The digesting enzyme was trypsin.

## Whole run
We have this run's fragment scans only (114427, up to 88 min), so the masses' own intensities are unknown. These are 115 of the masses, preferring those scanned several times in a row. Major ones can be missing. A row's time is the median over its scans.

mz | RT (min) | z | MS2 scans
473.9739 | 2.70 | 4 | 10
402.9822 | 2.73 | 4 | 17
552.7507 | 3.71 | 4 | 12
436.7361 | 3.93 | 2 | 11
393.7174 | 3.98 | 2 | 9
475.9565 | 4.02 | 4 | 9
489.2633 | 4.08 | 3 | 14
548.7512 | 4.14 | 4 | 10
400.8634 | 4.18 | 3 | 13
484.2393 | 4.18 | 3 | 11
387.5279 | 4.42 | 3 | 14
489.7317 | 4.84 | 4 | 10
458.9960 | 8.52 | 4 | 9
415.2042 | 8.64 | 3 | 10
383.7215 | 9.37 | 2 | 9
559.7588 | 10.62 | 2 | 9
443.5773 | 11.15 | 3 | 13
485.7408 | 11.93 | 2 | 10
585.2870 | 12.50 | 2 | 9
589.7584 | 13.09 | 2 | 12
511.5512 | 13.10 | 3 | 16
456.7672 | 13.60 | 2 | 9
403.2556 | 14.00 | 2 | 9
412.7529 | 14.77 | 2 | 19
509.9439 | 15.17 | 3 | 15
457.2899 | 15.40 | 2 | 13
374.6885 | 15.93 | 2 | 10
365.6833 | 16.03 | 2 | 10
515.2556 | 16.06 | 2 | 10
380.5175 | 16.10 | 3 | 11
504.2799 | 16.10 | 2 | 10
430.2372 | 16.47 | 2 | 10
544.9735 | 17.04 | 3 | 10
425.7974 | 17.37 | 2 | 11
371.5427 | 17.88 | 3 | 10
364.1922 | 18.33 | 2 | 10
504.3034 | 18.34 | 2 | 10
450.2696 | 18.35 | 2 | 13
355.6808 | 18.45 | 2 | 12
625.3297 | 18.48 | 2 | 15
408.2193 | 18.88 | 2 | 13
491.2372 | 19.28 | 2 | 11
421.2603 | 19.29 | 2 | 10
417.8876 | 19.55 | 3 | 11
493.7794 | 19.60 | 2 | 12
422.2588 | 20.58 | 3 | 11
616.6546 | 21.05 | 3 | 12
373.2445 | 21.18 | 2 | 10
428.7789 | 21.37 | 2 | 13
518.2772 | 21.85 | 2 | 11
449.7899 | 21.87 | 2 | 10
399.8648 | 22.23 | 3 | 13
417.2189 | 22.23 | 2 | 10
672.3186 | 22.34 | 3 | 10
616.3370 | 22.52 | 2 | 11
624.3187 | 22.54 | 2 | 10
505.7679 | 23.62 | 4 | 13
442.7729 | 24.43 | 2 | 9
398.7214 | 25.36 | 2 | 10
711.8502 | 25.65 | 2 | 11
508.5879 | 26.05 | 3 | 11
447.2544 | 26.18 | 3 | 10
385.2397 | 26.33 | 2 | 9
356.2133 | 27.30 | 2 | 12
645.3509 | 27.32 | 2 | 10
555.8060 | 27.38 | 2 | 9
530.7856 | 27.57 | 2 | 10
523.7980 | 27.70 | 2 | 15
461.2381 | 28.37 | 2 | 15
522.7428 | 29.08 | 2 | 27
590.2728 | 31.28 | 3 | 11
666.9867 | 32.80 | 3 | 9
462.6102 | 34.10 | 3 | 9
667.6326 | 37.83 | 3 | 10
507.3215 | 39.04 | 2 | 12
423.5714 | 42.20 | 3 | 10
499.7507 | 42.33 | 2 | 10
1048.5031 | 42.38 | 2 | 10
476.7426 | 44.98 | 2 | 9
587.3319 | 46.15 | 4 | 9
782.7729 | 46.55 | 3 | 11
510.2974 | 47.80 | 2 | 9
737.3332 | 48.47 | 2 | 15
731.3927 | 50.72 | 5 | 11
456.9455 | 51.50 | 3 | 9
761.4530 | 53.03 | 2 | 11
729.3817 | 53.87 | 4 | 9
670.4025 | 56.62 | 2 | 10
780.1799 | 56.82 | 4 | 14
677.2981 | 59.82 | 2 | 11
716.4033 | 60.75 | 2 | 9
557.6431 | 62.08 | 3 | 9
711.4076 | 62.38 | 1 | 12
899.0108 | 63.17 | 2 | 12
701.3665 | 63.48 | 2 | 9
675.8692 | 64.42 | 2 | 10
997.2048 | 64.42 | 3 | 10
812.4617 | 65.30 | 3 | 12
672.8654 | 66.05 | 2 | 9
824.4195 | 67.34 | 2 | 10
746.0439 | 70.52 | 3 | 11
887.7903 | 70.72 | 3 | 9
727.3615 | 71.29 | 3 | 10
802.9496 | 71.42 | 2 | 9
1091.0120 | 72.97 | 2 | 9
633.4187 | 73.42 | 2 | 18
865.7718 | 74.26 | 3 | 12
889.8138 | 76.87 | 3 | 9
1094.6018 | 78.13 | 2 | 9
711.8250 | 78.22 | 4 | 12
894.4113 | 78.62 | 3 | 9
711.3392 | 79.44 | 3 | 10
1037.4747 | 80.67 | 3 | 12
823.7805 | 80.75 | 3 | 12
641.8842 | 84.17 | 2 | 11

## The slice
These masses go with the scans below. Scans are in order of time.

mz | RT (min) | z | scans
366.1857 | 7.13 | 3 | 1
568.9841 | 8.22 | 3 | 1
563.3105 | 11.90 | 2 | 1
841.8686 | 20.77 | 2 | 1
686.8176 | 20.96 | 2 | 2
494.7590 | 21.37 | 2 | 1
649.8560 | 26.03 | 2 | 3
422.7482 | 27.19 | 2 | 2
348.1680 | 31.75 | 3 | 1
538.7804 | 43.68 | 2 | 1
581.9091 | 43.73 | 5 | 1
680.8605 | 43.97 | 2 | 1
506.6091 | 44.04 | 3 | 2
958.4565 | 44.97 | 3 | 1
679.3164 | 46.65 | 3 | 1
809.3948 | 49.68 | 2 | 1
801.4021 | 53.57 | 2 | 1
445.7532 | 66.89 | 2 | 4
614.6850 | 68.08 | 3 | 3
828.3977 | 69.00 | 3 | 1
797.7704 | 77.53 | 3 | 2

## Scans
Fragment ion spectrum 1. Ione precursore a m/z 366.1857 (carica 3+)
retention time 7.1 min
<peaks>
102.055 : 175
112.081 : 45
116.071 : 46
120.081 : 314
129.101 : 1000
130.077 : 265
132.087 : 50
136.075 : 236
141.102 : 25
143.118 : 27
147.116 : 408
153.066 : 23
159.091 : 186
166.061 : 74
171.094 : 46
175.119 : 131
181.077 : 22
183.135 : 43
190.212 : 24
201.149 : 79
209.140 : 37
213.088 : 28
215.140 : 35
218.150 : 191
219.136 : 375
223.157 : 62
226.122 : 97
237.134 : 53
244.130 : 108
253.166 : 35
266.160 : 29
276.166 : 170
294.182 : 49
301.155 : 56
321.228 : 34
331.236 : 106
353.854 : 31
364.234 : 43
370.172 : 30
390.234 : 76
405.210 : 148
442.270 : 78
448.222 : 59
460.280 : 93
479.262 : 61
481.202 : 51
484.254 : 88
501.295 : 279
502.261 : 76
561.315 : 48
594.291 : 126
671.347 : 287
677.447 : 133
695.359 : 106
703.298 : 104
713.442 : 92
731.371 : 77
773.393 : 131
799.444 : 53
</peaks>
Explained peaks: y1 at 175.119 | y2 at 276.166 | y3 at 405.210 | y4 at 502.261 | b3 at 364.234 | b4 at 479.262 | b5 at 594.291 | y4-H2O at 484.254 | a2 at 223.157 | immonium E at 102.055
Peptide: IHLDDPETR picked at isotope +1, 0.85

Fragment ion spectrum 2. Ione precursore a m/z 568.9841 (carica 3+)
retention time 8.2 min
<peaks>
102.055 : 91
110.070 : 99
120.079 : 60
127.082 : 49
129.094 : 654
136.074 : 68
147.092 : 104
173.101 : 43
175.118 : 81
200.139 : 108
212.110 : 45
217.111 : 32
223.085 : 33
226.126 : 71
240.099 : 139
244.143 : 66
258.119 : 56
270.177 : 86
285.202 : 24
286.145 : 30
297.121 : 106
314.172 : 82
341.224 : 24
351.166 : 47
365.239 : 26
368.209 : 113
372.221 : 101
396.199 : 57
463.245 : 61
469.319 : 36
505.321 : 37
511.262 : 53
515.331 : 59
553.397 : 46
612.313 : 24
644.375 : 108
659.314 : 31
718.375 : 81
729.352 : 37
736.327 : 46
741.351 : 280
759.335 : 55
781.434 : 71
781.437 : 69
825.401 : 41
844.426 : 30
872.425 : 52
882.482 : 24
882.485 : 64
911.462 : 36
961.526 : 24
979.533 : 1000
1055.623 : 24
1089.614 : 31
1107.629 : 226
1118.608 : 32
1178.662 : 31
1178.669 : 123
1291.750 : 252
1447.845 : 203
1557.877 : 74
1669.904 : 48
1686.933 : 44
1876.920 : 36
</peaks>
Explained peaks: y1 at 175.118 | y4 at 515.331 | y5 at 644.375 | y6 at 781.434 | y7 at 882.482 | y8 at 979.533 | y9 at 1107.629 | y10 at 1178.662 | y11 at 1291.750 | y13 at 1447.845 | y8-H2O at 961.526 | y9-H2O at 1089.614 | y14-H2O at 1557.877 | b2-H2O at 240.099 | b3-H2O at 297.121 | a1 at 102.055 | internal-AK at 200.139 | immonium H at 110.070
Peptide: EQGVLAKPTHENIIR, 0.99

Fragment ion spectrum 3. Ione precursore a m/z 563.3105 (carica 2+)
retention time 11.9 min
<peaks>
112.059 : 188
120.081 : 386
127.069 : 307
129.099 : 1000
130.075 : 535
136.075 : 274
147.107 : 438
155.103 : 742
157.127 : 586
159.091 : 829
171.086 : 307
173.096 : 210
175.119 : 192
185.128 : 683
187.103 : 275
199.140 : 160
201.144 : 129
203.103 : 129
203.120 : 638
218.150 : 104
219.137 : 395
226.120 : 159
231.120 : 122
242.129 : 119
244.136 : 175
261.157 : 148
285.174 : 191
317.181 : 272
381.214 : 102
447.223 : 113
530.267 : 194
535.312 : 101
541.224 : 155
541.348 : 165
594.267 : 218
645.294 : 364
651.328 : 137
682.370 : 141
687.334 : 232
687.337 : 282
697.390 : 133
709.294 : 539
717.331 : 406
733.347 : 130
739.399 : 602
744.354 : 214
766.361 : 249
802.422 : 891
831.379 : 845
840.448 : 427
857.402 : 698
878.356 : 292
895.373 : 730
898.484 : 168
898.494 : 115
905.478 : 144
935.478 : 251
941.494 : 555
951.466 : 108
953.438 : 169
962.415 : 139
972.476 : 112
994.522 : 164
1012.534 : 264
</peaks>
Explained peaks: y2 at 218.150 | y3 at 381.214 | y7 at 739.399 | y8 at 840.448 | y9 at 941.494 | y10 at 1012.534 | b2 at 185.128 | y10-H2O at 994.522 | immonium Y at 136.075
Peptide: LATTGTLSYAK, 0.99

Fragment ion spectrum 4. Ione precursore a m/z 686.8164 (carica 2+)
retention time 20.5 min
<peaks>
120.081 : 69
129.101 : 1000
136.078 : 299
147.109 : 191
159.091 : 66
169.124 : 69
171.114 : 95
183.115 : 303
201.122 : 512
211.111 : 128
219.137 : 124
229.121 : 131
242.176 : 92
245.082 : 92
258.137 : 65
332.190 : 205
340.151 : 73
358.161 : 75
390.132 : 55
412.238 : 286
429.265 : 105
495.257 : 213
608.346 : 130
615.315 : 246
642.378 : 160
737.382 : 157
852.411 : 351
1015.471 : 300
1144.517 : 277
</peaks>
Explained peaks: y3 at 332.190 | y4 at 495.257 | y5 at 608.346 | y6 at 737.382 | y7 at 852.411 | y8 at 1015.471 | y9 at 1144.517 | b2 at 229.121 | b3 at 358.161 | y1-H2O at 129.101 | b2-H2O at 211.111 | b3-H2O at 340.151 | a2 at 201.122 | immonium Y at 136.078
Peptide: EVEYDELYGQK, 0.99

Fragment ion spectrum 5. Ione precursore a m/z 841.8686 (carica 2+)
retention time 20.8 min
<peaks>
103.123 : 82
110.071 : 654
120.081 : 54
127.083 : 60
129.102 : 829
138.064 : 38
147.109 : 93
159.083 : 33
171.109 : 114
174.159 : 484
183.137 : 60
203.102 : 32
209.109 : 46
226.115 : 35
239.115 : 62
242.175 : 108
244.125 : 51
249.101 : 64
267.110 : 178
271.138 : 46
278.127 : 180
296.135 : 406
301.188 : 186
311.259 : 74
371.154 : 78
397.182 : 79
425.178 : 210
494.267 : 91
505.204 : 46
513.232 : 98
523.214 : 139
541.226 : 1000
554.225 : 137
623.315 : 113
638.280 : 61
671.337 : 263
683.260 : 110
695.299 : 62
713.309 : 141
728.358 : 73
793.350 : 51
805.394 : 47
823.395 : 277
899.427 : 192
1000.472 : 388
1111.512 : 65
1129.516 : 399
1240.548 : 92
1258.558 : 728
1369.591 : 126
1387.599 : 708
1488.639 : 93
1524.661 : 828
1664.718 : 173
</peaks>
Explained peaks: y4 at 494.267 | y5 at 623.315 | y7 at 899.427 | y8 at 1000.472 | y9 at 1129.516 | y10 at 1258.558 | y11 at 1387.599 | y12 at 1524.661 | b3 at 296.135 | b4 at 425.178 | b5 at 554.225 | b6 at 683.260 | y9-H2O at 1111.512 | y10-H2O at 1240.548 | y11-H2O at 1369.591 | b3-H2O at 278.127 | a4 at 397.182 | internal-HE-CO at 239.115 | internal-HE at 267.110 | immonium H at 110.071 | immonium F at 120.081
Peptide: SAHEEETFEEFTAR, 0.99

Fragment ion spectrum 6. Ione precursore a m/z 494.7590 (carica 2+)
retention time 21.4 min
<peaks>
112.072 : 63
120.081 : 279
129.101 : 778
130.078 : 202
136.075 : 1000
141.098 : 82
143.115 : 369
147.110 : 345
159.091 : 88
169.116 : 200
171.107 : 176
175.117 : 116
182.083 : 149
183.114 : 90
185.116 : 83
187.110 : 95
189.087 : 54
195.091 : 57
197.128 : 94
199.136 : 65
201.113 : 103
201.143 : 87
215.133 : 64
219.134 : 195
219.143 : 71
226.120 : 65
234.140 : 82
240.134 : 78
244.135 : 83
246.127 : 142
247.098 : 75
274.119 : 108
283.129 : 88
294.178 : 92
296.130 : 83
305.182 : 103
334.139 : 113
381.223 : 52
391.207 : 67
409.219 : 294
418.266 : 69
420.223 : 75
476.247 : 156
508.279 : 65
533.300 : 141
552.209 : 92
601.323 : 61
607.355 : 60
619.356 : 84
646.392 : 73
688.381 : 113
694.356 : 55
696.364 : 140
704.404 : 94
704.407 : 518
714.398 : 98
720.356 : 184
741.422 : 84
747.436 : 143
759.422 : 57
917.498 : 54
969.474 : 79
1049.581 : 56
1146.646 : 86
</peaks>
Explained peaks: y1 at 182.083 | y2 at 283.129 | b2 at 195.091 | b3 at 296.130 | b4 at 409.219 | b6 at 619.356 | b4-H2O at 391.207 | b7-H2O at 688.381 | a4 at 381.223 | immonium Y at 136.075
Peptide: HGTIPLSTY, 0.85

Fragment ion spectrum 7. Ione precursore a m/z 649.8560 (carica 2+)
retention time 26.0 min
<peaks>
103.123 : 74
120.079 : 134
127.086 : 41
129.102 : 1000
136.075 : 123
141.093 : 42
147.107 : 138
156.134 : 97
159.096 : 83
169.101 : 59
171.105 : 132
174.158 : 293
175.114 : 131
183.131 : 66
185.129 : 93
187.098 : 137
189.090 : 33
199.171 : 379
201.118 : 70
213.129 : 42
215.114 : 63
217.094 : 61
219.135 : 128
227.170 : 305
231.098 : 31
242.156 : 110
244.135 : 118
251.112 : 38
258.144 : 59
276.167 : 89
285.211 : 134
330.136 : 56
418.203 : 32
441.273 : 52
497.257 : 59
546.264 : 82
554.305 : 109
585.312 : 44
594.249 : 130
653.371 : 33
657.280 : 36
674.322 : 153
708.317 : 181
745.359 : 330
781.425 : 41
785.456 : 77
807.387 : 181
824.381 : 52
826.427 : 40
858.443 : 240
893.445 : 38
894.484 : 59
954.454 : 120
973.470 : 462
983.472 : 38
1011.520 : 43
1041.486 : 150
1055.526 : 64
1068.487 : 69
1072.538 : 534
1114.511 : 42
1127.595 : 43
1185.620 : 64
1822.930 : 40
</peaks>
Explained peaks: y3 at 418.203 | y4 at 546.264 | y5 at 674.322 | y6 at 745.359 | y7 at 858.443 | y8 at 973.470 | y9 at 1072.538 | y10 at 1185.620 | b4 at 441.273
Peptide: ILVDLAQQQDR, 0.99

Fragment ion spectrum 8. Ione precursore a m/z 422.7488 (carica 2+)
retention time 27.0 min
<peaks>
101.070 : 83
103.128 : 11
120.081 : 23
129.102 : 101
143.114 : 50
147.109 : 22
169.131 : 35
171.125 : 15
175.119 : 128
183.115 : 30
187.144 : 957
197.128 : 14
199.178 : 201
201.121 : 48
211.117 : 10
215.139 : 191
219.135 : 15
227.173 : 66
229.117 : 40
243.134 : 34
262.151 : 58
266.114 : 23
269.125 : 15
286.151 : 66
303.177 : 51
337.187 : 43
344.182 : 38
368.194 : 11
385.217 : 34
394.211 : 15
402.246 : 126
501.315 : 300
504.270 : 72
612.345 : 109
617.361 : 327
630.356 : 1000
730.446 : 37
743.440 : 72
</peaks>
Explained peaks: y1 at 175.119 | y2 at 303.177 | y3 at 402.246 | y4 at 501.315 | y5 at 630.356 | y6 at 743.440 | b2 at 215.139 | b3 at 344.182 | y2-NH3 at 286.151 | y3-NH3 at 385.217 | y5-H2O at 612.345 | b2-H2O at 197.128 | a2 at 187.144 | internal-EV-CO at 201.121 | internal-EV at 229.117 | internal-LE at 243.134 | immonium Q at 101.070
Peptide: TLEVVQR, 0.99

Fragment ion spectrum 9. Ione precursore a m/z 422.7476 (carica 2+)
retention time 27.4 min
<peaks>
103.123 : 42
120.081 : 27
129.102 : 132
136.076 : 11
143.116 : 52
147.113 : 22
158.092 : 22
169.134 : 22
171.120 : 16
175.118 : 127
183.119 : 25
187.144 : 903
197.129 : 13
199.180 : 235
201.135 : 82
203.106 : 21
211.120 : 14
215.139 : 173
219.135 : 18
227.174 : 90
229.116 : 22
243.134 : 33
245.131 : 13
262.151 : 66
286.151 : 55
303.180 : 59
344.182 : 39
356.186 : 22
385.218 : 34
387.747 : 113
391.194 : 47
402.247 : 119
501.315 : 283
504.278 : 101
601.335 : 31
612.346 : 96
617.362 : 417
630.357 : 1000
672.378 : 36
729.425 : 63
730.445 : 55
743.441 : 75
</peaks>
The same precursor as scan 8 and at about the same time. The peaks in common include that scan's b2, b3, y1, y2, y3, y4, y5 and y6.
Explained peaks: y1 at 175.118 | y2 at 303.180 | y3 at 402.247 | y4 at 501.315 | y5 at 630.357 | y6 at 743.441 | b2 at 215.139 | b3 at 344.182 | y1-NH3 at 158.092 | y2-NH3 at 286.151 | y3-NH3 at 385.218 | y5-H2O at 612.346 | b2-H2O at 197.129 | a2 at 187.144 | internal-LE at 243.134
Peptide: TLEVVQR, 0.99

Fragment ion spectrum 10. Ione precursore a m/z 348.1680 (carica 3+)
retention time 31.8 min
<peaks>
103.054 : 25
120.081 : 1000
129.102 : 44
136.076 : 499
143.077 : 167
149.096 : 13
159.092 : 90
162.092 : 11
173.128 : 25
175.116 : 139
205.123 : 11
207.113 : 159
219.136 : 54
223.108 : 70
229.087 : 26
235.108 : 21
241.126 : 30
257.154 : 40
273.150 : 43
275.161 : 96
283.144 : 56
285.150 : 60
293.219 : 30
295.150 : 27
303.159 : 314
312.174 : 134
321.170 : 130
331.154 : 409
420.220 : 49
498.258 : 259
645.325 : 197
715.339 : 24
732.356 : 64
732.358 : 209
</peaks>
Explained peaks: y1 at 175.116 | y2 at 312.174 | y3 at 498.258 | y4 at 645.325 | y5 at 732.358 | y2-NH3 at 295.150 | y5-NH3 at 715.339 | a2 at 283.144 | internal-SF-CO at 207.113 | internal-SF at 235.108 | immonium F at 120.081 | immonium Y at 136.076 | immonium W at 159.092
Peptide: FYSFWHR, 0.99

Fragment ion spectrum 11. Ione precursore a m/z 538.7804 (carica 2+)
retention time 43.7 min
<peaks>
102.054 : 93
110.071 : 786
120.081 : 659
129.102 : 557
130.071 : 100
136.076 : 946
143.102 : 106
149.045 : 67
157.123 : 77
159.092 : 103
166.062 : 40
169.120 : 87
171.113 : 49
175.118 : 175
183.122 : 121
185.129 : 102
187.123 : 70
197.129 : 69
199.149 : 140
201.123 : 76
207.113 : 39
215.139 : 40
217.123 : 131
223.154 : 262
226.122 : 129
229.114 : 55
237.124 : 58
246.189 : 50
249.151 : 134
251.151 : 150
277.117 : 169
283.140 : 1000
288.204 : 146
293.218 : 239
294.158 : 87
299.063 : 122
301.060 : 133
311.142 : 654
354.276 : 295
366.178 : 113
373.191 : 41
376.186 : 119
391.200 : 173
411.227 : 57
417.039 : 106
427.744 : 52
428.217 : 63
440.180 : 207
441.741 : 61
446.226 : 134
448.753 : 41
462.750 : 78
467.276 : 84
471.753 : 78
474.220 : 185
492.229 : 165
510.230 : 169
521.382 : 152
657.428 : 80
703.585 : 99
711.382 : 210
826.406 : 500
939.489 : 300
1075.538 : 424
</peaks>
Explained peaks: y1 at 175.118 | y2 at 288.204 | y5 at 711.382 | y6 at 826.406 | y7 at 939.489 | b2 at 251.151 | b3 at 366.178 | a2 at 223.154 | internal-LDF at 376.186 | immonium E at 102.054 | immonium H at 110.071 | immonium F at 120.081
Peptide: HLDFFELR, 0.75

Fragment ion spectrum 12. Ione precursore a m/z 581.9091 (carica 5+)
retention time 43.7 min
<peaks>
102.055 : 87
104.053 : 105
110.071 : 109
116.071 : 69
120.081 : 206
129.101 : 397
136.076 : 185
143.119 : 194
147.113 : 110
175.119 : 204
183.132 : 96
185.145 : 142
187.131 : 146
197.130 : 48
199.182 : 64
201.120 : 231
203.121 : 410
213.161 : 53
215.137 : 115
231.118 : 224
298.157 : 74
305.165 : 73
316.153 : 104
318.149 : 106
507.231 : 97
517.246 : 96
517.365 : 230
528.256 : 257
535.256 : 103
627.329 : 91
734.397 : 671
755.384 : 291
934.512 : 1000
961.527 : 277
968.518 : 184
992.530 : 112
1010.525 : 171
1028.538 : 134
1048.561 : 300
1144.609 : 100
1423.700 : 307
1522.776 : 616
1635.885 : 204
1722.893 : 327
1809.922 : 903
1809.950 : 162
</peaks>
Explained peaks: y1 at 175.119 | y12 at 1423.700 | y13 at 1522.776 | y15 at 1722.893 | y16 at 1809.922 | b4 at 528.256 | b5 at 627.329 | b7 at 755.384 | y19-NH3++ at 1010.525 | b5-H2O++ at 305.165 | immonium E at 102.055 | immonium H at 110.071 | immonium Y at 136.076
Peptide: HYNIVAGLGGISSIVTNRPEHVSVNDR picked at isotope +1, 0.90

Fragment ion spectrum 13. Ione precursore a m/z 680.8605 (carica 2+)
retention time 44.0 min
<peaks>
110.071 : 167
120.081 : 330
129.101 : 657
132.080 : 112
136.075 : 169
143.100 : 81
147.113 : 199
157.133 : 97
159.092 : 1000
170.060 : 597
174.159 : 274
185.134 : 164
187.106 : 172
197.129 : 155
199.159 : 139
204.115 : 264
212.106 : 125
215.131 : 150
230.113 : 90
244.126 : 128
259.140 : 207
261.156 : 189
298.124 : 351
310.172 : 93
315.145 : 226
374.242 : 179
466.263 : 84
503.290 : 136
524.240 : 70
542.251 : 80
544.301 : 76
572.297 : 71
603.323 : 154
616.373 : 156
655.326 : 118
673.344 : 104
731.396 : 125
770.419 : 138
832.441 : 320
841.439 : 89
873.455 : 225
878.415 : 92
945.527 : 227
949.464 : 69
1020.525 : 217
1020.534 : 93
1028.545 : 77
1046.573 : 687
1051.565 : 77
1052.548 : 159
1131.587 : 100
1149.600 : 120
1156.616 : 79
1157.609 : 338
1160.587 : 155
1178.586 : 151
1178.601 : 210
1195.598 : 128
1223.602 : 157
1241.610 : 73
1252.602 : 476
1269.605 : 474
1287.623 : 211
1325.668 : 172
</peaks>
Explained peaks: y1 at 147.113 | y2 at 261.156 | y3 at 374.242 | y4 at 503.290 | y5 at 616.373 | y6 at 731.396 | y7 at 832.441 | y8 at 945.527 | y9 at 1046.573 | b2 at 315.145 | y1-H2O at 129.101 | y2-NH3 at 244.126 | y10-H2O at 1156.616 | y10-NH3 at 1157.609 | b2-NH3 at 298.124 | immonium W at 159.092
Peptide: WQTLTDLELNK, 0.99

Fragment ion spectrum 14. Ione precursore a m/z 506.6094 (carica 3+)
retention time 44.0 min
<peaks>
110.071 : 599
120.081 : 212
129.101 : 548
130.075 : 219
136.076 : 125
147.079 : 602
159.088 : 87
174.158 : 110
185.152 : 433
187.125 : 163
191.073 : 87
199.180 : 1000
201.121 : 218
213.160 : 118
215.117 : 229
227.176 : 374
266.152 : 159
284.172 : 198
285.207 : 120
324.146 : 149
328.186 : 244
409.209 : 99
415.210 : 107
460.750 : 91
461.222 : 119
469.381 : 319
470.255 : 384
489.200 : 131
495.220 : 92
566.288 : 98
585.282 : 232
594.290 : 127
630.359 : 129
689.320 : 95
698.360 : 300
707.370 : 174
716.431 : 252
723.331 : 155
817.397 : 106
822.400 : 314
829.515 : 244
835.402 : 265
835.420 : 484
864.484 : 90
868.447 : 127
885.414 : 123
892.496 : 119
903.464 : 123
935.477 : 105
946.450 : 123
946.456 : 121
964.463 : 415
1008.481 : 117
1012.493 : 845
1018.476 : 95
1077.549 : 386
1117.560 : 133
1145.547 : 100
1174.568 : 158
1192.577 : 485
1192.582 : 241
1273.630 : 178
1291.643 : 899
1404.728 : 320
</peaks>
Explained peaks: y2 at 284.172 | y3 at 470.255 | y4 at 585.282 | y5 at 698.360 | y6 at 835.420 | y7 at 964.463 | y8 at 1077.549 | y9 at 1192.577 | y10 at 1291.643 | y11 at 1404.728 | b2 at 227.176 | y1-H2O at 129.101 | y6-H2O++ at 409.209 | y7-H2O at 946.456 | y9-H2O at 1174.568 | y10-H2O at 1273.630 | a2 at 199.180 | internal-LV at 213.160 | internal-WH at 324.146 | internal-LVD at 328.186 | internal-DLEH at 495.220 | immonium H at 110.071
Peptide: ILVDLEHLDWHK, 0.99

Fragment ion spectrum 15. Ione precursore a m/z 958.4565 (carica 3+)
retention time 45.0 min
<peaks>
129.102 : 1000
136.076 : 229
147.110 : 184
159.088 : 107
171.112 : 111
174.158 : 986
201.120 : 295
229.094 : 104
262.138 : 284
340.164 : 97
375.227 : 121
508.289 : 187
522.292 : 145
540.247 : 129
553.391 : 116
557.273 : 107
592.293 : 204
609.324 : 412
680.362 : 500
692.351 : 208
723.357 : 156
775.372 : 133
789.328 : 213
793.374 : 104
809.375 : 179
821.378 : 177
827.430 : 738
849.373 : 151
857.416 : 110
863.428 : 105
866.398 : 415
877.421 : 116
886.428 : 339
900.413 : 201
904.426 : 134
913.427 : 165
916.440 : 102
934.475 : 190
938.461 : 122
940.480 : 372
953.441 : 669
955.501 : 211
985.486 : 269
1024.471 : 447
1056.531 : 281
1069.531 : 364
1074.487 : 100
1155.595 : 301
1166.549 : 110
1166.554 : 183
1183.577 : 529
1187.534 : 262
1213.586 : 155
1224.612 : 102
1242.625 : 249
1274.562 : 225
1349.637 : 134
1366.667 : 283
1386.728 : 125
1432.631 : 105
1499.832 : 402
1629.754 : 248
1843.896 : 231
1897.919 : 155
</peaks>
Explained peaks: y4 at 508.289 | y7 at 809.375 | y8 at 866.398 | y9 at 953.441 | y10 at 1024.471 | y11 at 1187.534 | y12 at 1274.562 | y14 at 1432.631 | b6 at 609.324 | b7 at 723.357 | b8 at 886.428 | b9 at 985.486 | b10 at 1056.531 | b11 at 1155.595 | b12 at 1242.625 | b27++ at 1349.637 | y8-NH3 at 849.373 | y18-NH3++ at 900.413 | b12-H2O at 1224.612 | b18-NH3++ at 916.440 | immonium Y at 136.076
Peptide: GHFGPLNYVAVSPTGTSYASGGEDGYIR picked at isotope +1, 0.99

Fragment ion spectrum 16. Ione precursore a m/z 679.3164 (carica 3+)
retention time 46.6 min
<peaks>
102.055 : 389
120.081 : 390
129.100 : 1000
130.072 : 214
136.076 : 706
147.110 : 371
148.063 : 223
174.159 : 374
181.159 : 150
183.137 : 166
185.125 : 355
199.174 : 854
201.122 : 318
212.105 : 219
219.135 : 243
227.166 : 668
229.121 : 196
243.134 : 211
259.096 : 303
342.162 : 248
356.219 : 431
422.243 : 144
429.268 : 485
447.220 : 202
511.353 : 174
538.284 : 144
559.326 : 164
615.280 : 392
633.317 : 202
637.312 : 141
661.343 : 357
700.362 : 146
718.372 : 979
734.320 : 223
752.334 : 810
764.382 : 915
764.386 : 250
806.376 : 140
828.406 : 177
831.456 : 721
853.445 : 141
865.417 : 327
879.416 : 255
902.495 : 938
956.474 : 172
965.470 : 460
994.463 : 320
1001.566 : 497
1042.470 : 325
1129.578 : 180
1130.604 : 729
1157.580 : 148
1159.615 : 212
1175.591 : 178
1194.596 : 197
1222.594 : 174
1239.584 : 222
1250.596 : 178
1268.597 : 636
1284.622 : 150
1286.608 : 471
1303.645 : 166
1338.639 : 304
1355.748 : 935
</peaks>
Explained peaks: y1 at 147.110 | y4 at 538.284 | y6 at 764.382 | y7 at 879.416 | y8 at 1042.470 | b6 at 637.312 | b7 at 752.334 | b8 at 865.417 | b9 at 994.463 | y1-H2O at 129.100 | b7-H2O at 734.320 | internal-PPFSAD at 615.280 | immonium E at 102.055 | immonium F at 120.081 | immonium Y at 136.076
Peptide: HPPFSADIEYDPEDYLK, 0.99
Looks chimeric with: LLEVALGTLGNEK (2+), giving b3 at 356.219 | y4 at 447.220 | y7 at 718.372 | y8 at 831.456 | y9 at 902.495 | y10 at 1001.566 | y11 at 1130.604

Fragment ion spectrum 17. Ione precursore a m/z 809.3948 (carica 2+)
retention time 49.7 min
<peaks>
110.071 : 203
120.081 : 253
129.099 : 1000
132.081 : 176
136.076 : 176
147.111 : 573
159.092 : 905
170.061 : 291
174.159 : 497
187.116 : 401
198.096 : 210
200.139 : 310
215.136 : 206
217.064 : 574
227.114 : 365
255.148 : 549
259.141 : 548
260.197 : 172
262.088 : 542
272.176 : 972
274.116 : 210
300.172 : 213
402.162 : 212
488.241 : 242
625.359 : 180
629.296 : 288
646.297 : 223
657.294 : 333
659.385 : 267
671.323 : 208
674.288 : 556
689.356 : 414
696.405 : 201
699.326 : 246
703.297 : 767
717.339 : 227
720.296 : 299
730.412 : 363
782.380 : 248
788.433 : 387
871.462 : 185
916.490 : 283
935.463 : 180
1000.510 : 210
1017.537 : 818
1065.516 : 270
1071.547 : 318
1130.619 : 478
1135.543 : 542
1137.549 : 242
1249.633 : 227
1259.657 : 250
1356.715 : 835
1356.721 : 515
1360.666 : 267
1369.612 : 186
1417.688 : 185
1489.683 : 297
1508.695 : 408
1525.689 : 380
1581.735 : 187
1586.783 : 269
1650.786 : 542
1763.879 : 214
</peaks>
Explained peaks: y1 at 147.111 | y2 at 260.197 | y5 at 689.356 | y6 at 788.433 | y7 at 916.490 | y8 at 1017.537 | y9 at 1130.619 | y10 at 1259.657 | y11 at 1356.715 | b2 at 262.088 | y8-NH3 at 1000.510 | immonium W at 159.092
Peptide: M(ox)NPELTQVDQWLK, 0.90

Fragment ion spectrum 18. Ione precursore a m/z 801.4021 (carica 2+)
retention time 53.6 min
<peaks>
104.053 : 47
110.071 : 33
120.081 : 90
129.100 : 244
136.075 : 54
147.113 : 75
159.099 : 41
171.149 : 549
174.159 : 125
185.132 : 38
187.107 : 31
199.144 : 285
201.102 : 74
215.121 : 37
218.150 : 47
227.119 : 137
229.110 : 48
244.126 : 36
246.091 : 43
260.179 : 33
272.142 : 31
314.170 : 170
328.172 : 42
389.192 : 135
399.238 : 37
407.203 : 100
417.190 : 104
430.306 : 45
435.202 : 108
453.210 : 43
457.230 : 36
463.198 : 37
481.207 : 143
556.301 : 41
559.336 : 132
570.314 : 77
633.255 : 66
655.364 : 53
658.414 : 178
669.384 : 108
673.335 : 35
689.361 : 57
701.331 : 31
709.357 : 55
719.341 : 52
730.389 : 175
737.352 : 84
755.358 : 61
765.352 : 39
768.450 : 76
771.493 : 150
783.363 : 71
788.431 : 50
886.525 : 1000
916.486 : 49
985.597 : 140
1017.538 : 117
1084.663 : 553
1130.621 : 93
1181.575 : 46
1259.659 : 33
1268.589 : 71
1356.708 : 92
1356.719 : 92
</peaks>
Relative to scan 17, the neutral mass is about 15.99 Da lighter. The peaks in common include that scan's y1, y5, y6, y7, y8, y9, y10 and y11.
Explained peaks: y1 at 147.113 | y5 at 689.361 | y6 at 788.431 | y7 at 916.486 | y8 at 1017.538 | y9 at 1130.621 | y10 at 1259.659 | y11 at 1356.719 | b2 at 246.091 | immonium M at 104.053
Peptide: MNPELTQVDQWLK, 0.90

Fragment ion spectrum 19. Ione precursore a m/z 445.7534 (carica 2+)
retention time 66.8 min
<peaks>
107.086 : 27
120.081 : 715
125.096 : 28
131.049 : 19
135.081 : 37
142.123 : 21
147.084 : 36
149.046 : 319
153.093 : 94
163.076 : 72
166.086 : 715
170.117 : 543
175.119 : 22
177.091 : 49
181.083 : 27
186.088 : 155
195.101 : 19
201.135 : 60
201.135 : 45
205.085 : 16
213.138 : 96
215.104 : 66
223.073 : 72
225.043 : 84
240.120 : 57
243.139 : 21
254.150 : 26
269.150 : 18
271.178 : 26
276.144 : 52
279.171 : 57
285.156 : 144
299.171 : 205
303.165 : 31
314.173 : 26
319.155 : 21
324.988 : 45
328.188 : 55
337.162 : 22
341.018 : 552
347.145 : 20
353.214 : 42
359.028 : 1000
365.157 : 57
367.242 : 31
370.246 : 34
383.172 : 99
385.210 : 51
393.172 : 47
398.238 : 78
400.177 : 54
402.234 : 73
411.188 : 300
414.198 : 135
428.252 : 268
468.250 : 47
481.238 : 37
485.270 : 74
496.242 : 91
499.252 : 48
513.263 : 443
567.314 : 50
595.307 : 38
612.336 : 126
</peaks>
Explained peaks: y1 at 166.086 | y2 at 279.171 | b2 at 215.104 | b3 at 328.188 | b4 at 385.210 | b5 at 513.263 | b6 at 612.336 | b5-NH3 at 496.242 | b6-NH3 at 595.307 | a5 at 485.270 | internal-GQV at 285.156 | internal-IGQ at 299.171 | internal-IGQV at 398.238 | internal-DIGQ at 414.198 | immonium F at 120.081
Peptide: VDIGQVIF, 0.99

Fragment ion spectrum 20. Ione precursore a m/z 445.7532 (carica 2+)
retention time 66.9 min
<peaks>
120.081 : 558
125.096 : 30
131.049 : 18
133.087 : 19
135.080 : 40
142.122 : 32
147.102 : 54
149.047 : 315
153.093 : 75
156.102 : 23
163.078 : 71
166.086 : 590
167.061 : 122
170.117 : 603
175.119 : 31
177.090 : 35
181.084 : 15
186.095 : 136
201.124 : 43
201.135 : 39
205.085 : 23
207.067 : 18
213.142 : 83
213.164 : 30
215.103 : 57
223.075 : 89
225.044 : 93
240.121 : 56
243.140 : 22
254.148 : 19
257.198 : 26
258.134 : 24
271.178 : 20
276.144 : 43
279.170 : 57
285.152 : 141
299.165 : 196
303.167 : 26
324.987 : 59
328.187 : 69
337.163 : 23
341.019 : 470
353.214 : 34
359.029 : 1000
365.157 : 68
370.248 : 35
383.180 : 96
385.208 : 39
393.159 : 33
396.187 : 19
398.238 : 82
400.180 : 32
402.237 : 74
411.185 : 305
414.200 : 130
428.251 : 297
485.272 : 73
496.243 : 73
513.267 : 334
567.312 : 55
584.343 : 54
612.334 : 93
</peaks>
Same precursor as scan 19 and at about the same time. Shared peaks include scan 19's b2, b3, b4, b5, b6, y1 and y2.
Explained peaks: y1 at 166.086 | y2 at 279.170 | b2 at 215.103 | b3 at 328.187 | b4 at 385.208 | b5 at 513.267 | b6 at 612.334 | b5-NH3 at 496.243 | a5 at 485.272 | a6 at 584.343 | internal-IGQV at 398.238 | internal-DIGQ at 414.200 | immonium F at 120.081
Peptide: VDIGQVIF, 0.98

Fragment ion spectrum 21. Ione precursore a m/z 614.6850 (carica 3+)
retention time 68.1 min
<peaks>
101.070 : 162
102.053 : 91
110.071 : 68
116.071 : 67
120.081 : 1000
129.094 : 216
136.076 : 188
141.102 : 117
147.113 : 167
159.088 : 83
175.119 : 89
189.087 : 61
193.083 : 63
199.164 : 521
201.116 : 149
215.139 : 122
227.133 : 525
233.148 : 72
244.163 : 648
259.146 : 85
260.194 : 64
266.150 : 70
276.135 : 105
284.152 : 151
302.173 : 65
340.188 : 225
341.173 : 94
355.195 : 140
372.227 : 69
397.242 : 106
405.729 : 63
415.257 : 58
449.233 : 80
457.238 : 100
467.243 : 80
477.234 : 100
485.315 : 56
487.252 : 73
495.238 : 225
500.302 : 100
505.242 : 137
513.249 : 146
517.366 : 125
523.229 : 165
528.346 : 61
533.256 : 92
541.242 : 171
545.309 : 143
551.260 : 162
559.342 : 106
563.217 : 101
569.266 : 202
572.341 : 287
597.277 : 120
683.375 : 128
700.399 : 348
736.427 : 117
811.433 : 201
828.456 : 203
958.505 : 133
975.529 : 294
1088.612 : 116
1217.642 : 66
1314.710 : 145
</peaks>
Explained peaks: y1 at 147.113 | y2 at 244.163 | y3 at 372.227 | y4 at 485.315 | y5 at 572.341 | y6 at 700.399 | y7 at 828.456 | y8 at 975.529 | y9 at 1088.612 | y10 at 1217.642 | y11 at 1314.710 | b4 at 415.257 | b5 at 528.346 | y3-NH3 at 355.195 | y6-NH3 at 683.375 | y7-NH3 at 811.433 | y7-H2O++ at 405.729 | y8-NH3 at 958.505 | b4-H2O at 397.242 | b7-H2O at 736.427 | internal-TS at 189.087 | internal-LT at 215.139 | internal-FQ at 276.135 | internal-LTS at 302.173 | internal-LPE at 340.188 | internal-PEIF at 487.252 | immonium Q at 101.070 | immonium F at 120.081
Peptide: LLTSLPEIFQQSIQPK, 0.98

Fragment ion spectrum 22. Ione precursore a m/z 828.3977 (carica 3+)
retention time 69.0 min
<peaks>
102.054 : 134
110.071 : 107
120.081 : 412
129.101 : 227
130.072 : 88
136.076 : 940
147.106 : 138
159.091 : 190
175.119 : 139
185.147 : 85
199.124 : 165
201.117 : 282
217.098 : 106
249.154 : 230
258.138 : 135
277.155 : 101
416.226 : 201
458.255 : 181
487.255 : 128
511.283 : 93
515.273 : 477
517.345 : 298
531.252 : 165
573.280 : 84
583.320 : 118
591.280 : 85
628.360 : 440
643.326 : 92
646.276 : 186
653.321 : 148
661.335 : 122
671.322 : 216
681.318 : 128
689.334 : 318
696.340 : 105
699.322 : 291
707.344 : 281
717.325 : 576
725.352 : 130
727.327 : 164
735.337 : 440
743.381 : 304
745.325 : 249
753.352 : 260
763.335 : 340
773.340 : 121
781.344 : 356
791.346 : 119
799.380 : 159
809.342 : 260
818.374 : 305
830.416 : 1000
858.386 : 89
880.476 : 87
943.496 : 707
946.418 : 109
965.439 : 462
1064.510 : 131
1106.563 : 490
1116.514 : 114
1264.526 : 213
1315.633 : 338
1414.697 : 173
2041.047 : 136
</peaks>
Explained peaks: y1 at 175.119 | y3 at 458.255 | y4 at 515.273 | y4++ at 258.138 | y5 at 628.360 | y6 at 743.381 | y7 at 830.416 | y8 at 943.496 | y9 at 1106.563 | b6 at 591.280 | b13 at 1264.526 | immonium E at 102.054 | immonium F at 120.081 | immonium Y at 136.076 | immonium W at 159.091
Peptide: FGGLSEVDESEGGLYLSDIGPWR, 0.90

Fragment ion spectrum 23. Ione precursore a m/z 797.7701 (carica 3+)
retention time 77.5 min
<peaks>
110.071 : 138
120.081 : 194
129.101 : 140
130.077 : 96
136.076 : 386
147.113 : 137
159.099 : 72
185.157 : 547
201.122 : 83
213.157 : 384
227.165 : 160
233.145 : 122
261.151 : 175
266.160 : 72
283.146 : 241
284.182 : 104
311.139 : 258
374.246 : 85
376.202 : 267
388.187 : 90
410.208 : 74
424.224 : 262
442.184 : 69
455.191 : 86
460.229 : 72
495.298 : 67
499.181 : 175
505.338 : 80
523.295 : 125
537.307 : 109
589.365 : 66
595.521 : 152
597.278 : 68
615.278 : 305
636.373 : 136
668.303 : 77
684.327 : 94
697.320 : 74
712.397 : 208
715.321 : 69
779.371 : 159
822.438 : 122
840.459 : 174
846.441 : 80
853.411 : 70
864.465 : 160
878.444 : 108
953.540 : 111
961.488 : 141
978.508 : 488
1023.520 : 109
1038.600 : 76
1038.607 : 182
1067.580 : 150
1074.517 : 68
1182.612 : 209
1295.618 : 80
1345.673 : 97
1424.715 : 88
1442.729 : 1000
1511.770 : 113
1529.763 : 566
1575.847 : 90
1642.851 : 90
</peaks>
Explained peaks: y1 at 147.113 | y6 at 712.397 | y7 at 840.459 | y8 at 953.540 | y9 at 1067.580 | y10 at 1182.612 | y11 at 1345.673 | y12 at 1442.729 | y13 at 1529.763 | y14 at 1642.851 | b2 at 213.157 | b4 at 523.295 | b5 at 636.373 | y1-H2O at 129.101 | y2-H2O at 266.160 | y7-H2O at 822.438 | y12-H2O at 1424.715 | a4 at 495.298 | internal-LS at 201.122 | internal-YF-CO at 283.146 | internal-YF at 311.139 | internal-FLI at 374.246 | internal-VYF at 410.208 | internal-YFL at 424.224 | internal-YFLI at 537.307 | immonium H at 110.071 | immonium F at 120.081 | immonium Y at 136.076
Peptide: IVYFLILSPYDNLQSDLIHK, 0.99

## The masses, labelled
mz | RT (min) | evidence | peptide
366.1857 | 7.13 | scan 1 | IHLDDPETR picked at isotope +1
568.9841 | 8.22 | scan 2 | EQGVLAKPTHENIIR
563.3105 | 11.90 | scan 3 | LATTGTLSYAK
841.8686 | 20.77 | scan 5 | SAHEEETFEEFTAR
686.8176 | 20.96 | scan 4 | EVEYDELYGQK
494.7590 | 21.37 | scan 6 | HGTIPLSTY
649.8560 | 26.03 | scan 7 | ILVDLAQQQDR
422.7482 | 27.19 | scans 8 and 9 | TLEVVQR
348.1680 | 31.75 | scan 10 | FYSFWHR
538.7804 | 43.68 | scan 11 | HLDFFELR (uncertain)
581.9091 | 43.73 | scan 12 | HYNIVAGLGGISSIVTNRPEHVSVNDR picked at isotope +1
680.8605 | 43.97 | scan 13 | WQTLTDLELNK
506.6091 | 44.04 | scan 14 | ILVDLEHLDWHK
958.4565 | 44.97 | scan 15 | GHFGPLNYVAVSPTGTSYASGGEDGYIR picked at isotope +1
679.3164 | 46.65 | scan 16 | HPPFSADIEYDPEDYLK
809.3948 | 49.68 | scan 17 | M(ox)NPELTQVDQWLK
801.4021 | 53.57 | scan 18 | MNPELTQVDQWLK
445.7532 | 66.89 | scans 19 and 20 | VDIGQVIF
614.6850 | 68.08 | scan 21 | LLTSLPEIFQQSIQPK
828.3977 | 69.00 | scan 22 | FGGLSEVDESEGGLYLSDIGPWR
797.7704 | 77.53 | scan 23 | IVYFLILSPYDNLQSDLIHK